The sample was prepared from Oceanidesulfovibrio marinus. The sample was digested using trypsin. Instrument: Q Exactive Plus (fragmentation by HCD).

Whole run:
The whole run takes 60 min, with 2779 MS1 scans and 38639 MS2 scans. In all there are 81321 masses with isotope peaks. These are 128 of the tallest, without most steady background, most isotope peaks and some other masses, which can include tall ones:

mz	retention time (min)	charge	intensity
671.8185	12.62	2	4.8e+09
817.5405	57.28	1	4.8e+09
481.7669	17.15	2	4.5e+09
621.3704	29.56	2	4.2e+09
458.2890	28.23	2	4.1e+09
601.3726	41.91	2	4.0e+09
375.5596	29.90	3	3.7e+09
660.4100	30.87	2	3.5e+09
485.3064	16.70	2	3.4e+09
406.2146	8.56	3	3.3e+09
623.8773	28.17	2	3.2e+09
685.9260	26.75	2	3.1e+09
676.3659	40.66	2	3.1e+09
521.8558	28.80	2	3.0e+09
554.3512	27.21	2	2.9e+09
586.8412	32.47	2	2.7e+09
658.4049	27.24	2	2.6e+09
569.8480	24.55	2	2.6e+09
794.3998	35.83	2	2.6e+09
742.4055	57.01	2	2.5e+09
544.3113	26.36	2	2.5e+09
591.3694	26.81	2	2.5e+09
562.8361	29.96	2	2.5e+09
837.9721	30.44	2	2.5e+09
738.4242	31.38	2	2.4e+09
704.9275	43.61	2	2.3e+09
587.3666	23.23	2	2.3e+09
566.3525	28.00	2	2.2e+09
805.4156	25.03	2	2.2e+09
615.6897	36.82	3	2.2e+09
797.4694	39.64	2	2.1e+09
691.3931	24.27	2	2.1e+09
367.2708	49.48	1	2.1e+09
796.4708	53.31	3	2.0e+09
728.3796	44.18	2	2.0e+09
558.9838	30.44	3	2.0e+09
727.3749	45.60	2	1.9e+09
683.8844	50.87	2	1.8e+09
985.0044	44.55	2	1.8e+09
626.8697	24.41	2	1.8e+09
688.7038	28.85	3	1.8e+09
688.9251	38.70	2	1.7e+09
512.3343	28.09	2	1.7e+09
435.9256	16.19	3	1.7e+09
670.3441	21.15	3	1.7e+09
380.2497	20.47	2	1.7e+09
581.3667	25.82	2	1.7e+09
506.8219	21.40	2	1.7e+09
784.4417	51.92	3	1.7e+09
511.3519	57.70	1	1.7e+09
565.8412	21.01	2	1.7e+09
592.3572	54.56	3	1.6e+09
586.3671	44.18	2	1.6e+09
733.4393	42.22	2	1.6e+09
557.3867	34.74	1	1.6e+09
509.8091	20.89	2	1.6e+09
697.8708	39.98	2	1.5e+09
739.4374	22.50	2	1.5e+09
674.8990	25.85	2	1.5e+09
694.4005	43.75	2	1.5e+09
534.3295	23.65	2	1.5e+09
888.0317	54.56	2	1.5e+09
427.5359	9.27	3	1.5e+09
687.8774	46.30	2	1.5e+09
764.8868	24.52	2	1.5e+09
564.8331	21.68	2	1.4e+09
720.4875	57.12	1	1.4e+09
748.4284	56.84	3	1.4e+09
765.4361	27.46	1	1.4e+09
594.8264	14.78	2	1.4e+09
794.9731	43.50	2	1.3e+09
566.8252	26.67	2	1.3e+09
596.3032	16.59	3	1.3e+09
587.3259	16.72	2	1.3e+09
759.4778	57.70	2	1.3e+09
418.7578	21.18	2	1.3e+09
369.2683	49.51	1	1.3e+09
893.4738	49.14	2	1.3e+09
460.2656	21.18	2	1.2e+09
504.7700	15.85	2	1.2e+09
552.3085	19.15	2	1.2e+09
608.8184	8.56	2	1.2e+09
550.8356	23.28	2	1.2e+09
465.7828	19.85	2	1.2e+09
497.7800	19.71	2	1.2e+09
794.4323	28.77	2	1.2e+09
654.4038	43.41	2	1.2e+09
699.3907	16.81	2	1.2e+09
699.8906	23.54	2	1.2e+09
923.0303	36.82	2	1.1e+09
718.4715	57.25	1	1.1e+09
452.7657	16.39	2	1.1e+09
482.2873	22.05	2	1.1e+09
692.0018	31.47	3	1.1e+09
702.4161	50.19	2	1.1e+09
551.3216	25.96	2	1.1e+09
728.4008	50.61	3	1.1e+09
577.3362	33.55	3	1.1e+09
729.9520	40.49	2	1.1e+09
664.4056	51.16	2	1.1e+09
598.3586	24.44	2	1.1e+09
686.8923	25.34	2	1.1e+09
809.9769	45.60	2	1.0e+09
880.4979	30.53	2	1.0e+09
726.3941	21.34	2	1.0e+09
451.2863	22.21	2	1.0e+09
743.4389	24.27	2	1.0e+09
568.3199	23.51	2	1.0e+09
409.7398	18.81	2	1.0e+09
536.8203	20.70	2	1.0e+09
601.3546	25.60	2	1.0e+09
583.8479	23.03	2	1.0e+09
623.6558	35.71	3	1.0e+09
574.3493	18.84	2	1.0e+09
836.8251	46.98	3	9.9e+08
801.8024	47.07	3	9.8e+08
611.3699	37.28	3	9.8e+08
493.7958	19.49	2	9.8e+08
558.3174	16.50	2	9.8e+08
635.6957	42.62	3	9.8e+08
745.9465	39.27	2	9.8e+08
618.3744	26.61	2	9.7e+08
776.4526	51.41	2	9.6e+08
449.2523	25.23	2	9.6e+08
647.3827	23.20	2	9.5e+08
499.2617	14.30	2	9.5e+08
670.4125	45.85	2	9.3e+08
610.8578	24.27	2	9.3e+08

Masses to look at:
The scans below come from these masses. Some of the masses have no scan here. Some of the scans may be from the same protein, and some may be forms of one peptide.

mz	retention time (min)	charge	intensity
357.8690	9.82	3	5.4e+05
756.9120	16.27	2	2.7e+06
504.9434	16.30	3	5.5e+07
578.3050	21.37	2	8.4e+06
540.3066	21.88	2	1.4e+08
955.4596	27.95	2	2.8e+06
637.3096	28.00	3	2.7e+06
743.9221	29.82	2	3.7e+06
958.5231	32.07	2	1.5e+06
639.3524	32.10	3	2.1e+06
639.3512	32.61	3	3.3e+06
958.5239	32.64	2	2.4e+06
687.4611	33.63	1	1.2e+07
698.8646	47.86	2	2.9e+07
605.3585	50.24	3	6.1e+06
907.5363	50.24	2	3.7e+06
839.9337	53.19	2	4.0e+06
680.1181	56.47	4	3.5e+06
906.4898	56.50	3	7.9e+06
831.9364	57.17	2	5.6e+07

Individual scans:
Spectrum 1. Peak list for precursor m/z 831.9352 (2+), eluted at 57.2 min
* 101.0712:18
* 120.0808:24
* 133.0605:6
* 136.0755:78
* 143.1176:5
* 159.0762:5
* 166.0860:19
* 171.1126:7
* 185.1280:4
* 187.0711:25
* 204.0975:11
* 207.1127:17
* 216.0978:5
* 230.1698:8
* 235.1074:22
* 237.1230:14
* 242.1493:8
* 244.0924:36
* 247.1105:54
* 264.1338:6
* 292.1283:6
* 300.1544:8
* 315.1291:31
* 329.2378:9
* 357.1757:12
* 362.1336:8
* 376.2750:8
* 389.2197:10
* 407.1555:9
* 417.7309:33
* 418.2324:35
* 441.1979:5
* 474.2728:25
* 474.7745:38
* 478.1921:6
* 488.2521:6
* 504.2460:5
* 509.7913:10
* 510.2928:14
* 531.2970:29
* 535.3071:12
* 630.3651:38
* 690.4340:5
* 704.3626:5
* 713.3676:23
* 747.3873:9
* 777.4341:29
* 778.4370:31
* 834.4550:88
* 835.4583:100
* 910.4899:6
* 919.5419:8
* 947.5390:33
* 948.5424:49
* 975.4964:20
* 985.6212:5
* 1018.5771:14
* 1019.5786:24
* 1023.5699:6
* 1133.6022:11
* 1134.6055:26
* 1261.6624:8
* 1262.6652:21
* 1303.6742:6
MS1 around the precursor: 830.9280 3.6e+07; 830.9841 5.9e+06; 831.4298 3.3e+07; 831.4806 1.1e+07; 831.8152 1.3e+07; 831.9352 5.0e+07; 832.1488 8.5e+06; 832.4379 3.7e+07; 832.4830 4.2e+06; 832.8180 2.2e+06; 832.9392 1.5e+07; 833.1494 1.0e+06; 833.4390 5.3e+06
Best candidate: (+229.16)-ASFPDLDLSQIPM
Estimated confidence: 60%
Not ruled out: anything else - 40%
Annotation:
  247.1105 y2
  120.0808 Imm-F
  975.4964 b7
  101.0712 Imm-Q
  535.3071 b3
  747.3873 b5
  230.1698 cleaved tag
  1303.6742 b10
  488.2521 y4

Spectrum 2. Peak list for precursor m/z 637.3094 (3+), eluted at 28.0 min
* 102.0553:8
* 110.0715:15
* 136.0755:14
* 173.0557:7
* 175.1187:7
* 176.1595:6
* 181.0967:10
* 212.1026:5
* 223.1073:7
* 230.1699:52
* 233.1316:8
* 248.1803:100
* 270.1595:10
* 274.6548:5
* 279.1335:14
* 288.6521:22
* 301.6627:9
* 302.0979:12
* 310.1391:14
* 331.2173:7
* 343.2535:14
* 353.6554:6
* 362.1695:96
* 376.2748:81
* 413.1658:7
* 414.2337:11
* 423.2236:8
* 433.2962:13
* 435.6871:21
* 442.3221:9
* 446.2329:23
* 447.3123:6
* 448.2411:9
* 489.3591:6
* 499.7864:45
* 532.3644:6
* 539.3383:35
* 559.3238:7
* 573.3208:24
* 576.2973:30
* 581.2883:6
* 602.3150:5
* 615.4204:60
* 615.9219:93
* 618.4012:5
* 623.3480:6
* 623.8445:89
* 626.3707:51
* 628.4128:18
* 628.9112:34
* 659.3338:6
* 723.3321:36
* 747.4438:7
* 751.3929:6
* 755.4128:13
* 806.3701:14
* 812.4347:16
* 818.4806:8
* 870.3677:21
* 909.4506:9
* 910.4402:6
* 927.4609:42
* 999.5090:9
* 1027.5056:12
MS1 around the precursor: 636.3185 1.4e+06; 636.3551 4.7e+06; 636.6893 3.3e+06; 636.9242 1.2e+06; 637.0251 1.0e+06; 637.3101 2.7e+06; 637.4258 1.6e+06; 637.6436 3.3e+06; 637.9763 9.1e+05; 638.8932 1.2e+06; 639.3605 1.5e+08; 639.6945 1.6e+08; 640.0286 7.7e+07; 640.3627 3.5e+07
Best candidate: (+229.16)-AM(+15.99)PGM(+15.99)PPQVIC(+57.02)YER
Estimated confidence: 90%
Annotation:
  230.1699 cleaved tag
  723.3321 y12-NH3 2+
  136.0755 Imm-Y
  448.2411 b2
  102.0553 Imm-E
  175.1187 y1
  581.2883 y9 2+
  602.3150 b4

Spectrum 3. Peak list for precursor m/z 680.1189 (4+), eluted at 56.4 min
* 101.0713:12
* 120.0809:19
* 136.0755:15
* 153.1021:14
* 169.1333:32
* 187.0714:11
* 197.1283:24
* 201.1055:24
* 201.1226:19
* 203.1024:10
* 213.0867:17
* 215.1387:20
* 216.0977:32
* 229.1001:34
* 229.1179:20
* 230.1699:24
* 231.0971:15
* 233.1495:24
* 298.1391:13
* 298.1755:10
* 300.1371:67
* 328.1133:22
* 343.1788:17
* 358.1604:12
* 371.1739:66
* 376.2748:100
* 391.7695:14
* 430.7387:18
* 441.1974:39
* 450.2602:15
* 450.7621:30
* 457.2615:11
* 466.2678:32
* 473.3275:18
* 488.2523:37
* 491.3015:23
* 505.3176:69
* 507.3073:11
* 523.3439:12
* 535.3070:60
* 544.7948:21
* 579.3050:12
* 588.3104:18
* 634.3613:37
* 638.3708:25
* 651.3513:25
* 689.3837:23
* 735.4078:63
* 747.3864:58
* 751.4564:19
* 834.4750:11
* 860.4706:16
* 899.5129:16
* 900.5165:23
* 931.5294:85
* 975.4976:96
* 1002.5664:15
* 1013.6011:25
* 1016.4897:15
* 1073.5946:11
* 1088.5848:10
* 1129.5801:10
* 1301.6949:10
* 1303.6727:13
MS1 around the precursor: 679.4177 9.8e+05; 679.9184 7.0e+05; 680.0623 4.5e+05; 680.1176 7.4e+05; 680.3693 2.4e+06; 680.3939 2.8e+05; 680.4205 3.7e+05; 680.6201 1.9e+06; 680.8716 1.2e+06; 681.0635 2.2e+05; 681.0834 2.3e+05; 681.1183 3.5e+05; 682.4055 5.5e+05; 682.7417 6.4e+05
Best candidate: (+229.16)-ASFPDLDLSQIPMAAPVTEEK(+229.16)
Estimated confidence: 99%
Annotation:
  376.2748 y1
  975.4976 b7
  931.5294 y6
  505.3176 y2
  300.1371 internal-PMA
  371.1739 internal-PMAA
  735.4078 y4
  535.3070 b3
  747.3864 b5
  441.1974 internal-PDLD
  634.3613 y3
  229.1001 internal-PM
  466.2678 y6 2+
  216.0977 internal-SQ
  169.1333 internal-PV-CO
  651.3513 y10 2+
  201.1055 internal-PM-CO
  197.1283 internal-PV
  230.1699 cleaved tag
  229.1179 internal-DL
  120.0809 Imm-F
  201.1226 internal-LS
  213.0867 internal-PD
  860.4706 b6
  1002.5664 y7
  231.0971 internal-TE
  1303.6727 b10
  101.0713 Imm-Q
  834.4750 y5
  457.2615 y6-H2O 2+
  1073.5946 y8
  507.3073 a3
  298.1755 internal-PVT
  1301.6949 y10
  203.1024 internal-TE-CO
  1088.5848 b8

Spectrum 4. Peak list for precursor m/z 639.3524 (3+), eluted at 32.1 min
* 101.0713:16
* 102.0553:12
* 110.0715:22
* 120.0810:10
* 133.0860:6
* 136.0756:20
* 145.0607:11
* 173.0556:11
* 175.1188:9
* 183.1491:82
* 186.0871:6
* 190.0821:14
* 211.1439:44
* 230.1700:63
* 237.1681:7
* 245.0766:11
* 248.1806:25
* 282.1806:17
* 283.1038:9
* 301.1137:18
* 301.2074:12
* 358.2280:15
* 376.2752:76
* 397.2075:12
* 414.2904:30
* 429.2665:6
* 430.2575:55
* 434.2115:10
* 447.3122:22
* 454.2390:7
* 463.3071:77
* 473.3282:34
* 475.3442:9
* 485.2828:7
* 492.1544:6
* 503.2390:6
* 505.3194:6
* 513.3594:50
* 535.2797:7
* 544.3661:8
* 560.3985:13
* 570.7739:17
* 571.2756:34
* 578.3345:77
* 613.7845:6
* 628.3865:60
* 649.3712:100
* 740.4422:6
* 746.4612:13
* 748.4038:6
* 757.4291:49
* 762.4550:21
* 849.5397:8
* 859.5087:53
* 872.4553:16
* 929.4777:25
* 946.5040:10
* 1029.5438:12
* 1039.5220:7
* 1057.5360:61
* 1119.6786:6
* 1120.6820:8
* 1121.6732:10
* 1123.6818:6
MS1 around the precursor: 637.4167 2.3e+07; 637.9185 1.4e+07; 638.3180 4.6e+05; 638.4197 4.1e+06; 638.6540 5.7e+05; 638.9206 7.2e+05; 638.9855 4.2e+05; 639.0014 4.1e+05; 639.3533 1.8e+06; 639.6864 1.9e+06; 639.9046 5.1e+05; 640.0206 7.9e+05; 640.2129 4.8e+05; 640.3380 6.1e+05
Best candidate: (+229.16)-ALVDEN(+0.98)GQPLADSK(+229.16)
Estimated confidence: 99%
Annotation:
  649.3712 y4
  183.1491 internal-PL-CO
  578.3345 y3
  463.3071 y2
  376.2752 y1
  230.1700 cleaved tag
  1057.5360 b8
  628.3865 b4
  430.2575 y6 2+
  859.5087 y6
  513.3594 b3
  757.4291 b5
  211.1439 internal-PL
  414.2904 b2
  929.4777 b7
  762.4550 y5
  301.1137 internal-N(+0.98)GQ
  282.1806 internal-PLA
  872.4553 b6
  101.0713 Imm-Q
  102.0553 Imm-E
  301.2074 b1
  1029.5438 a8
  397.2075 internal-PLAD
  245.0766 internal-DE
  173.0556 internal-N(+0.98)G
  145.0607 internal-N(+0.98)G-CO
  1039.5220 b8-H2O
  485.2828 y7-H2O 2+
  186.0871 internal-GQ

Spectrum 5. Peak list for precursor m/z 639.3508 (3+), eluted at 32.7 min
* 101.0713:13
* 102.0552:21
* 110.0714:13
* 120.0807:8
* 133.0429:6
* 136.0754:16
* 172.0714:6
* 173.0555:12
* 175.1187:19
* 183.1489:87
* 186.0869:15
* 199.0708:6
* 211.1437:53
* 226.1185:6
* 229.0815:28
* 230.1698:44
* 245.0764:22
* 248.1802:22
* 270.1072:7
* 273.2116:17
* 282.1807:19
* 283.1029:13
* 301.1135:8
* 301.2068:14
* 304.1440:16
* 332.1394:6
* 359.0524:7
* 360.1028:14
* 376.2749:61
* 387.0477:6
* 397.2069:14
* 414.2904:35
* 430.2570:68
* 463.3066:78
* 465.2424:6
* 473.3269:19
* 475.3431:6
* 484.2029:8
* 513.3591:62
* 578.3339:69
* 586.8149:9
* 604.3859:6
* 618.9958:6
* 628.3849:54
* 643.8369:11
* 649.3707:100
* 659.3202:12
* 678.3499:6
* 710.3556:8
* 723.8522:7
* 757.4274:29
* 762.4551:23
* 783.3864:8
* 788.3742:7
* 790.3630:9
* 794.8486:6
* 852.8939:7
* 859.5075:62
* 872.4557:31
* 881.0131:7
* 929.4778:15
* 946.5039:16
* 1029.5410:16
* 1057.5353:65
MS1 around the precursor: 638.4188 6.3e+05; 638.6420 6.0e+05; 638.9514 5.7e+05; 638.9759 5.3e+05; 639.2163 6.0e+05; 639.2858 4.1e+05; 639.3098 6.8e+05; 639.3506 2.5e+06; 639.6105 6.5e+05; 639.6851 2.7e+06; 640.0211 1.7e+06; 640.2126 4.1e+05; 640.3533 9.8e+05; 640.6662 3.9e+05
The same precursor as scan 4. Shared peaks include that scan's b8, y1, y2, y3, y4, y5, y6 and y6 2+.
Best candidate: (+229.16)-ALVDEN(+0.98)GQPLADSK(+229.16)
Estimated confidence: 99%
Annotation:
  649.3707 y4
  183.1489 internal-PL-CO
  463.3066 y2
  578.3339 y3
  430.2570 y6 2+
  1057.5353 b8
  513.3591 b3
  859.5075 y6
  376.2749 y1
  628.3849 b4
  211.1437 internal-PL
  230.1698 cleaved tag
  414.2904 b2
  872.4557 b6
  757.4274 b5
  762.4551 y5
  245.0764 internal-DE
  102.0552 Imm-E
  282.1807 internal-PLA
  273.2116 a1
  1029.5410 a8
  929.4778 b7
  186.0869 internal-GQ
  397.2069 internal-PLAD
  360.1028 internal-DEN(+0.98)
  301.2068 b1
  101.0713 Imm-Q
  173.0555 internal-N(+0.98)G
  301.1135 internal-N(+0.98)GQ
  226.1185 internal-QP

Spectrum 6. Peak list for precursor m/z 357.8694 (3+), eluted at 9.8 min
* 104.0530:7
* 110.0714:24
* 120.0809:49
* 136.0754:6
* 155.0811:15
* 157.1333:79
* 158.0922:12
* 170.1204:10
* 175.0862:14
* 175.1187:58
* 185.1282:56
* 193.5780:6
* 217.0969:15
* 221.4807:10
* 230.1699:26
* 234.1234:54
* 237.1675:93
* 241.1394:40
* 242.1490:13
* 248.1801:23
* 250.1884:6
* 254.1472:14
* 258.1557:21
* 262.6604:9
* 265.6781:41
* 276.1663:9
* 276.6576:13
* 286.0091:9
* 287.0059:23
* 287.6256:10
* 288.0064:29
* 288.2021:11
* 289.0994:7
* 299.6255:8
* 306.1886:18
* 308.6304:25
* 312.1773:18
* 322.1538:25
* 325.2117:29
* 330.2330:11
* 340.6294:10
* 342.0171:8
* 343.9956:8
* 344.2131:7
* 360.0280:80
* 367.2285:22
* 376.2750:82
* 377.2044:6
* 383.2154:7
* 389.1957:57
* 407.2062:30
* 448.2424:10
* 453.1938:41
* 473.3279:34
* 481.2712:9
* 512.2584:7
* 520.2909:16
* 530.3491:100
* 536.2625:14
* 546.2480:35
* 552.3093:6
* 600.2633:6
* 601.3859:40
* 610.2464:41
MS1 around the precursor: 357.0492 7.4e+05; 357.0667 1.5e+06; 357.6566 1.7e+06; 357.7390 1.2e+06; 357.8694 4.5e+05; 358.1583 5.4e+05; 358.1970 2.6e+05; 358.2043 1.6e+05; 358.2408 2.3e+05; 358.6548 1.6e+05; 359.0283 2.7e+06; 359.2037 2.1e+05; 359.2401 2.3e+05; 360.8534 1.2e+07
Best candidate: (+229.16)-HNALMTR
Estimated confidence: 98%
Annotation:
  175.1187 y1
  389.1957 y3-H2O
  241.1394 b2 2+
  407.2062 y3
  230.1699 cleaved tag
  110.0714 Imm-H
  367.2285 b1
  258.1557 y2-H2O
  520.2909 y4
  276.6576 b3 2+
  158.0922 y1-NH3
  481.2712 b2
  276.1663 y2
  104.0530 Imm-M
  552.3093 b3

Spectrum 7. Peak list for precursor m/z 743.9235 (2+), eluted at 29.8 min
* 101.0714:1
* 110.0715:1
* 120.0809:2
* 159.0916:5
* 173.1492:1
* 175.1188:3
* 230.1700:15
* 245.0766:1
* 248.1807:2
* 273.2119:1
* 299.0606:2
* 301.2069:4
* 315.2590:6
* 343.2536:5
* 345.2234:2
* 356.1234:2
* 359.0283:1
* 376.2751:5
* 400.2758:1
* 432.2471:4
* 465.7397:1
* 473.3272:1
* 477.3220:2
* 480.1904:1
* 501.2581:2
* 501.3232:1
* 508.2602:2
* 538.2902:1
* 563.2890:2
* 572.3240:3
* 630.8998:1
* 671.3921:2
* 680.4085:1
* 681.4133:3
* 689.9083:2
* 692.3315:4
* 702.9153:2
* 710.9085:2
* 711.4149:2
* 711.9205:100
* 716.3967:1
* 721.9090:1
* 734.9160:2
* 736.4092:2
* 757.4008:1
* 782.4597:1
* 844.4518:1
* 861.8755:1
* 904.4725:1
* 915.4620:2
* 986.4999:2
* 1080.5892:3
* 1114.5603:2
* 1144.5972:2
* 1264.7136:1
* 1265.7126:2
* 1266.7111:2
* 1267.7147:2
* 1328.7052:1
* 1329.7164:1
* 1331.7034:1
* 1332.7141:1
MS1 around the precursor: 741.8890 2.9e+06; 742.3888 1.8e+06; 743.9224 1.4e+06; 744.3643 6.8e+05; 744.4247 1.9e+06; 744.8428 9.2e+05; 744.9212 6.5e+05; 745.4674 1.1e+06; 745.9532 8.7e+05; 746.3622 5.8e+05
Best candidate: (+229.16)-IGTGM(+15.99)TGFTK(+229.16)
Estimated confidence: 90%
Annotation:
  711.9205 parent-CH4SO 2+
  230.1700 cleaved tag
  315.2590 a1
  343.2536 b1
  376.2751 y1
  681.4133 y4
  1080.5892 y9-CH4SO
  734.9160 parent-H2O 2+
  120.0809 Imm-F
  477.3220 y2
  782.4597 y5
  473.3272 a3
  400.2758 b2
  501.3232 b3

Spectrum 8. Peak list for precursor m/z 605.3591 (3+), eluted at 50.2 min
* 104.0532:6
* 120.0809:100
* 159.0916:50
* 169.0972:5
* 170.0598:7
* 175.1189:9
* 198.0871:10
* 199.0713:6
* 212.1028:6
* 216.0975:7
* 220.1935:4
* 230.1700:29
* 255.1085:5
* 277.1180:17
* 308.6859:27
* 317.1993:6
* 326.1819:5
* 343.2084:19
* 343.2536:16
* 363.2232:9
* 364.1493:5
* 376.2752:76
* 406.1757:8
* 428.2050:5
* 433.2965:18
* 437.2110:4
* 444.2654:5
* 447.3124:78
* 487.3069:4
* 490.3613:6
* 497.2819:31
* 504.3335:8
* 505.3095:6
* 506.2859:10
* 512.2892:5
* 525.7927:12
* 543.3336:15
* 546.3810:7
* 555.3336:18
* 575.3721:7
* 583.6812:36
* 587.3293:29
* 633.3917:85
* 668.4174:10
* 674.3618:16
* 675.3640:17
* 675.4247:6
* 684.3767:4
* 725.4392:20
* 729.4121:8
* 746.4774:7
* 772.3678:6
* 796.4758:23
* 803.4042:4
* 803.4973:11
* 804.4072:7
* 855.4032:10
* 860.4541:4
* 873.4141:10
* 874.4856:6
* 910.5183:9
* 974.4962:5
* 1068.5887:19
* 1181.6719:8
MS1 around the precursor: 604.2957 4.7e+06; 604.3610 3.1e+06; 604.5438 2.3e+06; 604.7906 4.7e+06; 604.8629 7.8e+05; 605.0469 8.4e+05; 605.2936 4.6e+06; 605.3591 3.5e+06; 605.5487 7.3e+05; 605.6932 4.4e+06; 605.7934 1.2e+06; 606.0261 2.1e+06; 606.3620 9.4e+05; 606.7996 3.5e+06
Best candidate: (+229.16)-LPDLGANTGIWAK(+229.16)
Estimated confidence: 99%
Annotation:
  633.3917 y3
  447.3124 y2
  376.2752 y1
  159.0916 Imm-W
  230.1700 cleaved tag
  308.6859 y3-NH3 2+
  796.4758 b6
  725.4392 b5
  1068.5887 b9
  555.3336 b3
  343.2536 b1
  803.4973 y5
  198.0871 internal-NT-H2O
  668.4174 b4
  910.5183 b7
  1181.6719 b10
  746.4774 y4
  216.0975 internal-NT
  317.1993 y3 2+
  444.2654 y6-NH3 2+

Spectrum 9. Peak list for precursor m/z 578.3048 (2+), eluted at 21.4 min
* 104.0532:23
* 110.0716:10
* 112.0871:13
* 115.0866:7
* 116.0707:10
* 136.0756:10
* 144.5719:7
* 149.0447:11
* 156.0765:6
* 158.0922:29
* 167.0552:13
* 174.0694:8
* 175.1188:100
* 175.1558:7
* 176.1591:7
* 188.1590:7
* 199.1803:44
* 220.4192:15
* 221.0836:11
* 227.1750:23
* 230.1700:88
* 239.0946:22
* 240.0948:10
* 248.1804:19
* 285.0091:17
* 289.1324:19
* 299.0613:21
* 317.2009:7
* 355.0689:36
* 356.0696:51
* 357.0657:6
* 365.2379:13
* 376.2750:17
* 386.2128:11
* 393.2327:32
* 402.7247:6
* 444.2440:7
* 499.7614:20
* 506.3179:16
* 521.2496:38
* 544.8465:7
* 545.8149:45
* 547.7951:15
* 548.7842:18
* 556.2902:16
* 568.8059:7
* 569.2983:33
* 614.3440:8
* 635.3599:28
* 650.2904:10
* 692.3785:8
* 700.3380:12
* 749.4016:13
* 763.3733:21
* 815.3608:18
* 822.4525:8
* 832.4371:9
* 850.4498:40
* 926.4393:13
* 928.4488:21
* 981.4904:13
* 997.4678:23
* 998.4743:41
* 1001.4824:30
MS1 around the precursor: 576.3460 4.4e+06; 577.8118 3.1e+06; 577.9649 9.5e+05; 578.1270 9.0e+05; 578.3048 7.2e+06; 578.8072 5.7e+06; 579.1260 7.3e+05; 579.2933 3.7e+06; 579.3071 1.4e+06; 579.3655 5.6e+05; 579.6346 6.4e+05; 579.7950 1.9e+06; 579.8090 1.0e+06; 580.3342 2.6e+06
Best candidate: (+229.16)-YLEGGTMR
Estimated confidence: 99%
Annotation:
  175.1188 y1
  230.1700 cleaved tag
  850.4498 b6
  521.2496 y5
  569.2983 parent-H2O 2+
  393.2327 b1
  158.0922 y1-NH3
  635.3599 b3
  104.0532 Imm-M
  763.3733 y7
  289.1324 y2-NH3
  506.3179 b2
  112.0871 Imm-R-NH3
  365.2379 a1
  981.4904 b7
  749.4016 b5
  136.0756 Imm-Y
  650.2904 y6
  832.4371 b6-H2O
  692.3785 b4
  822.4525 a6

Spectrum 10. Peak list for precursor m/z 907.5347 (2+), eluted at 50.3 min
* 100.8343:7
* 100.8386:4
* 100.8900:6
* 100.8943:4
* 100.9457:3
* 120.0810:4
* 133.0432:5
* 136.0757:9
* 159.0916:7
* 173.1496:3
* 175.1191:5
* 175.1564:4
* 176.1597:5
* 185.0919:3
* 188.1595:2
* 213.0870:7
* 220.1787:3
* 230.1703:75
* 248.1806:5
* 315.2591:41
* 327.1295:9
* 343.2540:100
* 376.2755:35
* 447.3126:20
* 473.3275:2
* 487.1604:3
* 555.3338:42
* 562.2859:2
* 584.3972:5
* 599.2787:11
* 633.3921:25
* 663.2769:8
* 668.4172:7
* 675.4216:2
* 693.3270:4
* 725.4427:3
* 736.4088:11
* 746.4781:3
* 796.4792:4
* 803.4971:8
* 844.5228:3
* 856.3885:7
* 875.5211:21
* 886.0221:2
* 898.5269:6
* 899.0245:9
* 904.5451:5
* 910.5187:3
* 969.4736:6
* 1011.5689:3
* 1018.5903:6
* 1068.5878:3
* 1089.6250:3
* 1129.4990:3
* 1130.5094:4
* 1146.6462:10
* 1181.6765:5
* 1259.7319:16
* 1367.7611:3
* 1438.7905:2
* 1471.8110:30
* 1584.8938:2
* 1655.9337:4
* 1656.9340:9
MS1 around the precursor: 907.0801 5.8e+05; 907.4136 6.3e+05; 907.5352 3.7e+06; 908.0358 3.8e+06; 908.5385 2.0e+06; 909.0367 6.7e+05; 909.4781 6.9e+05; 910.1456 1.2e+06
The same neutral mass as scan 8, at another charge and at about the same time. Shared peaks include that scan's b7, b9, b10, y1, y2, y3, y4 and y5.
Best candidate: (+229.16)-LPDLGANTGIWAK(+229.16)
Estimated confidence: 99%
Annotation:
  343.2540 b1
  230.1703 cleaved tag
  555.3338 b3
  315.2591 a1
  376.2755 y1
  1471.8110 y12
  633.3921 y3
  447.3126 y2
  1259.7319 y10
  736.4088 y12 2+
  1146.6462 y9
  899.0245 parent-NH3 2+
  803.4971 y5
  668.4172 b4
  213.0870 internal-PD
  159.0916 Imm-W
  1018.5903 y7
  898.5269 parent-H2O 2+
  1181.6765 b10
  904.5451 y6
  796.4792 b6
  725.4427 b5
  746.4781 y4
  185.0919 internal-PD-CO
  1068.5878 b9
  1089.6250 y8
  910.5187 b7
  1367.7611 b11
  1011.5689 b8
  1438.7905 b12

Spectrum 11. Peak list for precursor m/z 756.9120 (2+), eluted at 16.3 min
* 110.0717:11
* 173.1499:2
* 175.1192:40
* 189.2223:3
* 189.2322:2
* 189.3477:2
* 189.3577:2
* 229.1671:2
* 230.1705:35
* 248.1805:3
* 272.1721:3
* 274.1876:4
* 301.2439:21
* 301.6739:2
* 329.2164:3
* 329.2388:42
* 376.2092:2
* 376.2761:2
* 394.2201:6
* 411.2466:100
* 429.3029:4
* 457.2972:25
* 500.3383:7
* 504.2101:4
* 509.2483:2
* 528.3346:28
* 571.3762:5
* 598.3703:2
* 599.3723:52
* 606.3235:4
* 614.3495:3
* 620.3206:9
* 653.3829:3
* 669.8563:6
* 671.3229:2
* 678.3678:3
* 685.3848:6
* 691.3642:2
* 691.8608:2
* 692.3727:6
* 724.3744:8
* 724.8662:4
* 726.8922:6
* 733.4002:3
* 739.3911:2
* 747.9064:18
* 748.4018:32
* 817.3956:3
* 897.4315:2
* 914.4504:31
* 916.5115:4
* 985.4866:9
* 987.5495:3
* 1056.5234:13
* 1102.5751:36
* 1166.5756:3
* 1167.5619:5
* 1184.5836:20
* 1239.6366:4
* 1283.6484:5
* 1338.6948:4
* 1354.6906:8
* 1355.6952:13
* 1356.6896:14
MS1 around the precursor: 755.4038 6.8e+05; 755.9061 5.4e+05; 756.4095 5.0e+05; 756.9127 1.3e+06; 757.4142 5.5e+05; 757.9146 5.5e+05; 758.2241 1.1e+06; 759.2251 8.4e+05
Best candidate: (+229.16)-VQAAPGYADHVR
Estimated confidence: 99%
Annotation:
  411.2466 y3
  599.3723 b4
  329.2388 b1
  175.1192 y1
  1102.5751 b9
  230.1705 cleaved tag
  748.4018 parent-NH3 2+
  914.4504 y8
  528.3346 b3
  457.2972 b2
  301.2439 a1
  1184.5836 y11
  747.9064 parent-H2O 2+
  1056.5234 y10
  110.0717 Imm-H
  620.3206 b10 2+
  985.4866 y9
  500.3383 a3
  394.2201 y3-NH3
  669.8563 b11 2+
  571.3762 a4
  1167.5619 y11-NH3
  1239.6366 b10
  274.1876 y2
  504.2101 internal-PGYAD
  429.3029 a2
  1338.6948 b11
  916.5115 b7
  1166.5756 y11-H2O
  817.3956 y7
  987.5495 b8
  509.2483 y4-NH3

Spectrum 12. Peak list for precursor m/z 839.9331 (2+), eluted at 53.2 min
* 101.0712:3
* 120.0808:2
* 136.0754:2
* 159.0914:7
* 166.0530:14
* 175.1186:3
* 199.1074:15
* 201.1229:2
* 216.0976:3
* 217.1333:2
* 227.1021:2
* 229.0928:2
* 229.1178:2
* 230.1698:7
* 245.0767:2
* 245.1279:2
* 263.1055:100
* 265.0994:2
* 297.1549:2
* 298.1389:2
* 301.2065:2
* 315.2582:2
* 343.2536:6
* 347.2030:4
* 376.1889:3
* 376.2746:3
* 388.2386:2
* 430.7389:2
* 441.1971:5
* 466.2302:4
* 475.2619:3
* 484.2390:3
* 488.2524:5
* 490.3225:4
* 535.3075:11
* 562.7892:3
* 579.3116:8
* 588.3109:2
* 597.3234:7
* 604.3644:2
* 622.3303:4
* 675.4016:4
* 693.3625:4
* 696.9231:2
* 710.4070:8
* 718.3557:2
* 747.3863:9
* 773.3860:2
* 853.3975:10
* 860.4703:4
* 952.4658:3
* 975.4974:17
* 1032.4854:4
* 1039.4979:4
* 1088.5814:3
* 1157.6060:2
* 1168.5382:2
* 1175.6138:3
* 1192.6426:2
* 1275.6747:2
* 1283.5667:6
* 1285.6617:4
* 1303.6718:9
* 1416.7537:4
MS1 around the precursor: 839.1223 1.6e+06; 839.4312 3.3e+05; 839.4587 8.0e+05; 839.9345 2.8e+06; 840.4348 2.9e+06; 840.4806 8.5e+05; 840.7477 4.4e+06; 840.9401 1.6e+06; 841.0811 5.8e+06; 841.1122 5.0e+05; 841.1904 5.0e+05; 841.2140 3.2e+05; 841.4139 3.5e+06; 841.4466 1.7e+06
Against scan 3, this peptide measures about 1038.59 Da lighter. Recurring here: scan 3's b3, b5, b6, b7, b8 and b10. Moved by the same mass: that scan's y10 to 263.1055 (y2 here).
Best candidate: (+229.16)-ASFPDLDLSQIPM(+15.99)
Estimated confidence: 99%
Annotation:
  263.1055 y2
  975.4974 b7
  199.1074 y2-CH4SO
  166.0530 y1
  535.3075 b3
  747.3863 b5
  1303.6718 b10
  230.1698 cleaved tag
  441.1971 internal-PDLD
  860.4703 b6
  1416.7537 b11
  1285.6617 b10-H2O
  1088.5814 b8
  376.1889 y3
  1175.6138 b9
  216.0976 internal-SQ
  101.0712 Imm-Q
  120.0808 Imm-F
  217.1333 internal-FP-CO
  229.1178 internal-DL
  388.2386 b2
  245.1279 internal-FP
  1157.6060 b9-H2O
  201.1229 internal-LS
  1275.6747 a10
  301.2065 b1

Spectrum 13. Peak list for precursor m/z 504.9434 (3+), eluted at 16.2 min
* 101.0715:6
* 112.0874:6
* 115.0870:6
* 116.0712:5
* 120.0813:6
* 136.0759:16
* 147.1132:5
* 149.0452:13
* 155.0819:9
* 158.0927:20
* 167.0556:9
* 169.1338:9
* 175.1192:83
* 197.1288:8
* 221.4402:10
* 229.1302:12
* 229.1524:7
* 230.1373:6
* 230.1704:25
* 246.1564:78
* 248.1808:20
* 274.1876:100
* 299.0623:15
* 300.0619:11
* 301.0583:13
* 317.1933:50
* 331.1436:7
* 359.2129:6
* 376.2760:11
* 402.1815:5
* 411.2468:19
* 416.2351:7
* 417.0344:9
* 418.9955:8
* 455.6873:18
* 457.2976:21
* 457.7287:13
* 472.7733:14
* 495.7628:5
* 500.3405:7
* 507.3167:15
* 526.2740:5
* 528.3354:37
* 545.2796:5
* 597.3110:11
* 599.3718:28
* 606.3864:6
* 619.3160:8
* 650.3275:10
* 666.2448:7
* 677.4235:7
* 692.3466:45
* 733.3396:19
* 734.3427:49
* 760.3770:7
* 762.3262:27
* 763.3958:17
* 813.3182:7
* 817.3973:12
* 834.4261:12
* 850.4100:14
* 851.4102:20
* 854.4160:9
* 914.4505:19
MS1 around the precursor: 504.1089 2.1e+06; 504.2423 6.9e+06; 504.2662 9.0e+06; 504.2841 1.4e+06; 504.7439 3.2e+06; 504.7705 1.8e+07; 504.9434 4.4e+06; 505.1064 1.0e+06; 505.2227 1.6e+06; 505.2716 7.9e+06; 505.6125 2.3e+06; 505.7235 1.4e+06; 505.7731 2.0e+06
The same neutral mass as scan 11, at another charge and at about the same time. Recurring here: that scan's b2, b3, b4, y1, y2, y3, y7 and y8.
Best candidate: (+229.16)-VQAAPGYADHVR
Estimated confidence: 99%
Annotation:
  274.1876 y2
  175.1192 y1
  528.3354 b3
  599.3718 b4
  230.1704 cleaved tag
  457.2976 b2
  158.0927 y1-NH3
  914.4505 y8
  411.2468 y3
  136.0759 Imm-Y
  457.7287 y8 2+
  817.3973 y7
  597.3110 y5
  760.3770 y6
  500.3405 a3
  112.0874 Imm-R-NH3
  101.0715 Imm-Q
  526.2740 y4
Looks chimeric with: (+229.16)-EAFDAAR (2+, m/z 504.77): y2 246.1564, y3 317.1933, y6 650.3275, b4 692.3466, b6 834.4261

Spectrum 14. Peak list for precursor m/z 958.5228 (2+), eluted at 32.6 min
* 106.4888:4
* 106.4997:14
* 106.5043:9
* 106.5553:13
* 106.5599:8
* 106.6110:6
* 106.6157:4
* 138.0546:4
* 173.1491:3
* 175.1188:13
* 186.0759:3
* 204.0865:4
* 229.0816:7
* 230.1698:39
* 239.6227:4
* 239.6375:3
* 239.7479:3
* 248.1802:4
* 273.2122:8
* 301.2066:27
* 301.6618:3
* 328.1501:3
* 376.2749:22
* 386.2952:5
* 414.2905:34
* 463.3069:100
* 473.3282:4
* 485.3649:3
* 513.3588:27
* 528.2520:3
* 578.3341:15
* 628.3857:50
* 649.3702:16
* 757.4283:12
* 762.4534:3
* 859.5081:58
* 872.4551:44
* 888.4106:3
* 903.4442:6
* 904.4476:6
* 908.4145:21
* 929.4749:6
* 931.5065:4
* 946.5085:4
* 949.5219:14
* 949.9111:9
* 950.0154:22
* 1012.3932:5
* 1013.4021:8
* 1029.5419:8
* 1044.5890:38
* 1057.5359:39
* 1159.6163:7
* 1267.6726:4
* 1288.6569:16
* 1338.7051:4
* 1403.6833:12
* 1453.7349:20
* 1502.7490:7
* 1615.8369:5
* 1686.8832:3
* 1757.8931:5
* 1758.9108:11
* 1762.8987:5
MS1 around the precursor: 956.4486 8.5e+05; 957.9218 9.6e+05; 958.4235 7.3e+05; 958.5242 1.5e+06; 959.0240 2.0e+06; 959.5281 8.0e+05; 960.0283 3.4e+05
The same neutral mass as scan 5, at another charge and at about the same time. The peaks in common include scan 5's b7, b8, y1, y2, y3, y4, y5 and y6.
Best candidate: (+229.16)-ALVDEN(+0.98)GQPLADSK(+229.16)
Estimated confidence: 99%
Annotation:
  463.3069 y2
  859.5081 y6
  628.3857 b4
  872.4551 b6
  1057.5359 b8
  230.1698 cleaved tag
  1044.5890 y8
  414.2905 b2
  301.2066 b1
  513.3588 b3
  950.0154 parent-NH3 2+
  376.2749 y1
  1453.7349 b12
  1288.6569 y10
  649.3702 y4
  578.3341 y3
  949.5219 parent-H2O 2+
  757.4283 b5
  1403.6833 y11
  273.2122 a1
  1029.5419 a8
  1502.7490 y12
  1159.6163 y9
  929.4749 b7
  1615.8369 y13
  386.2952 a2
  1267.6726 b10
  1338.7051 b11
  485.3649 a3
  762.4534 y5

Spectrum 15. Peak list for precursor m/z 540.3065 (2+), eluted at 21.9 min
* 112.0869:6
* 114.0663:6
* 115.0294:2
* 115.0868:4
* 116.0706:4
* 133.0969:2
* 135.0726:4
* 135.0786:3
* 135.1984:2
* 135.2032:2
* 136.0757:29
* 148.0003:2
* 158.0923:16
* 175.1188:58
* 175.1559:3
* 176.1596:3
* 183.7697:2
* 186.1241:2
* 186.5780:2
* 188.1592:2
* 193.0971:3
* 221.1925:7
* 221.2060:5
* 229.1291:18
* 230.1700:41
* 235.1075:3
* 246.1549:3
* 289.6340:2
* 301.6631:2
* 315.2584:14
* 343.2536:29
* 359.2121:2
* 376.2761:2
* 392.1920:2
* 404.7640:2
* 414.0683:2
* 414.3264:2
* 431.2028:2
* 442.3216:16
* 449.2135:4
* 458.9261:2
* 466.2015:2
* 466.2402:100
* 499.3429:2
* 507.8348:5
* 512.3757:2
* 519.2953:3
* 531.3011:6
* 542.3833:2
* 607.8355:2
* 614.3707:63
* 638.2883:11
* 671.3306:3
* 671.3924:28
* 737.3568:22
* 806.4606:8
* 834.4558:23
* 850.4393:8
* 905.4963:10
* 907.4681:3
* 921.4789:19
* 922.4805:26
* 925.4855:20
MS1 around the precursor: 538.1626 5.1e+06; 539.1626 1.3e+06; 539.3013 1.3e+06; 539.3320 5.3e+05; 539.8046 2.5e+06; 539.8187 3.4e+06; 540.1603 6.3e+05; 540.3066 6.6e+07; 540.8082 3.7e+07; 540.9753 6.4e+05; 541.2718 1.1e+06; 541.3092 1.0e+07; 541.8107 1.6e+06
Best candidate: (+229.16)-LVGDGYAR
Estimated confidence: 99%
Annotation:
  466.2402 y4
  614.3707 b4
  175.1188 y1
  230.1700 cleaved tag
  343.2536 b1
  136.0757 Imm-Y
  671.3924 b5
  834.4558 b6
  737.3568 y7
  229.1291 y2-NH3
  442.3216 b2
  158.0923 y1-NH3
  315.2584 a1
  638.2883 y6
  905.4963 b7
  806.4606 a6
  531.3011 parent-H2O 2+
  112.0869 Imm-R-NH3
  449.2135 y4-NH3
  246.1549 y2
  235.1075 internal-YA
  499.3429 b3
  392.1920 y3-NH3
  414.3264 a2

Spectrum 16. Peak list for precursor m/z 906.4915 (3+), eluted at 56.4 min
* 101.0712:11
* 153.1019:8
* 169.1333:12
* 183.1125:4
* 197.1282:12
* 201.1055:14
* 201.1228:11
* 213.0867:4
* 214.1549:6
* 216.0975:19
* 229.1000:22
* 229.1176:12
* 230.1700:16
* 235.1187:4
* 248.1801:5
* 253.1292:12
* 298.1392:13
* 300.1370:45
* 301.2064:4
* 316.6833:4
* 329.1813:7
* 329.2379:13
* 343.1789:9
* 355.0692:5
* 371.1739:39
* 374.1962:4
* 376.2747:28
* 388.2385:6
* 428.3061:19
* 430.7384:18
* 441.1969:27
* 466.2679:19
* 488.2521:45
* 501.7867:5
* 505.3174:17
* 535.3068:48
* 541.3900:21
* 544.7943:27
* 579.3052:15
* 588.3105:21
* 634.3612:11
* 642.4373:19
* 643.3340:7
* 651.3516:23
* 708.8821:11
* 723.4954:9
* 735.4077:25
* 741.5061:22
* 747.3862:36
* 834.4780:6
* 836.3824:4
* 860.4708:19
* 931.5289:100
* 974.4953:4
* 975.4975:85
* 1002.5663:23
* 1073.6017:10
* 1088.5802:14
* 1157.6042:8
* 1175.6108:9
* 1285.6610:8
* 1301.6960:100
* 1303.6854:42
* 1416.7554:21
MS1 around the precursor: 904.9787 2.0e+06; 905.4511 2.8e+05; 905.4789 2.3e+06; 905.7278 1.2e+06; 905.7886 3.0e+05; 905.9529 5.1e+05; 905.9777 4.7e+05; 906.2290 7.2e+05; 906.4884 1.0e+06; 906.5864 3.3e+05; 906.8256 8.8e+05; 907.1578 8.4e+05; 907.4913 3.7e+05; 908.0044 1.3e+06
The same neutral mass as scan 3, at another charge and at about the same time. The peaks in common include that scan's y4, y5, y6, y6 2+, y7, y8, y10 and y10 2+.
Best candidate: (+229.16)-ASFPDLDLSQIPMAAPVTEEK(+229.16)
Estimated confidence: 99%
Annotation:
  1301.6960 y10
  931.5289 y6
  975.4975 b7
  535.3068 b3
  300.1370 internal-PMA
  371.1739 internal-PMAA
  747.3862 b5
  376.2747 y1
  441.1969 internal-PDLD
  735.4077 y4
  1002.5663 y7
  651.3516 y10 2+
  229.1000 internal-PM
  1416.7554 b11
  860.4708 b6
  216.0975 internal-SQ
  466.2679 y6 2+
  505.3174 y2
  230.1700 cleaved tag
  201.1055 internal-PM-CO
  1088.5802 b8
  169.1333 internal-PV-CO
  229.1176 internal-DL
  197.1282 internal-PV
  201.1228 internal-LS
  634.3612 y3
  101.0712 Imm-Q
  1073.6017 y8
  1175.6108 b9
  1285.6610 b10-H2O
  1157.6042 b9-H2O
  329.1813 internal-LSQ
  388.2385 b2
  834.4780 y5
  501.7867 y7 2+
  183.1125 internal-LS-H2O
  213.0867 internal-PD
  301.2064 b1

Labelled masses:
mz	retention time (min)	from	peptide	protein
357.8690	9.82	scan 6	(+229.16)-HNALMTR	Electron transfer flavoprotein-ubiquinone oxidoreductase (A0ABX6NM05)
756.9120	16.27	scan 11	(+229.16)-VQAAPGYADHVR	Electron transfer flavoprotein-ubiquinone oxidoreductase (A0ABX6NM05)
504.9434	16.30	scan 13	(+229.16)-VQAAPGYADHVR	Electron transfer flavoprotein-ubiquinone oxidoreductase (A0ABX6NM05)
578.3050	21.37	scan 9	(+229.16)-YLEGGTMR	Electron transfer flavoprotein-ubiquinone oxidoreductase (A0ABX6NM05)
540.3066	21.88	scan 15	(+229.16)-LVGDGYAR	Electron transfer flavoprotein-ubiquinone oxidoreductase (A0ABX6NM05)
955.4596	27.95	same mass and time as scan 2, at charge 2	(+229.16)-AM(+15.99)PGM(+15.99)PPQVIC(+57.02)YER	Electron transfer flavoprotein-ubiquinone oxidoreductase (A0ABX6NM05)
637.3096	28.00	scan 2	(+229.16)-AM(+15.99)PGM(+15.99)PPQVIC(+57.02)YER	Electron transfer flavoprotein-ubiquinone oxidoreductase (A0ABX6NM05)
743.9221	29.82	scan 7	(+229.16)-IGTGM(+15.99)TGFTK(+229.16)	Electron transfer flavoprotein-ubiquinone oxidoreductase (A0ABX6NM05)
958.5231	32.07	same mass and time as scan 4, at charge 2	(+229.16)-ALVDEN(+0.98)GQPLADSK(+229.16)	Electron transfer flavoprotein-ubiquinone oxidoreductase (A0ABX6NM05)
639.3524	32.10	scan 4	(+229.16)-ALVDEN(+0.98)GQPLADSK(+229.16)	Electron transfer flavoprotein-ubiquinone oxidoreductase (A0ABX6NM05)
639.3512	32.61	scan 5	(+229.16)-ALVDEN(+0.98)GQPLADSK(+229.16)	Electron transfer flavoprotein-ubiquinone oxidoreductase (A0ABX6NM05)
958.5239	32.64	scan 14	(+229.16)-ALVDEN(+0.98)GQPLADSK(+229.16)	Electron transfer flavoprotein-ubiquinone oxidoreductase (A0ABX6NM05)
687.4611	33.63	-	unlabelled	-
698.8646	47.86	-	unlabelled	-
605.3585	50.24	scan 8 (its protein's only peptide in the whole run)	(+229.16)-LPDLGANTGIWAK(+229.16)	GAF domain-containing protein (A0ABX6NII2) (rests on one peptide)
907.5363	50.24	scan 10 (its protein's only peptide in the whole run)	(+229.16)-LPDLGANTGIWAK(+229.16)	GAF domain-containing protein (A0ABX6NII2) (rests on one peptide)
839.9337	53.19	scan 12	(+229.16)-ASFPDLDLSQIPM(+15.99)	Electron transfer flavoprotein-ubiquinone oxidoreductase (A0ABX6NM05)
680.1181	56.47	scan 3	(+229.16)-ASFPDLDLSQIPMAAPVTEEK(+229.16)	Electron transfer flavoprotein-ubiquinone oxidoreductase (A0ABX6NM05)
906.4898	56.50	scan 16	(+229.16)-ASFPDLDLSQIPMAAPVTEEK(+229.16)	Electron transfer flavoprotein-ubiquinone oxidoreductase (A0ABX6NM05)
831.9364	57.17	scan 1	(+229.16)-ASFPDLDLSQIPM (uncertain)	Electron transfer flavoprotein-ubiquinone oxidoreductase (A0ABX6NM05), if the peptide is right

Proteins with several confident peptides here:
- Scans 2, 3, 4, 5, 6, 7, 9, 11, 12, 13, 14, 15 and 16: 9 peptides of Electron transfer flavoprotein-ubiquinone oxidoreductase (E8L03_08905, A0ABX6NM05). These scans cover residues 24-51, 71-91, 317-324, 342-349, 430-439, 486-492 and 518-529 of its 606 residues. Scan 1 may belong here too.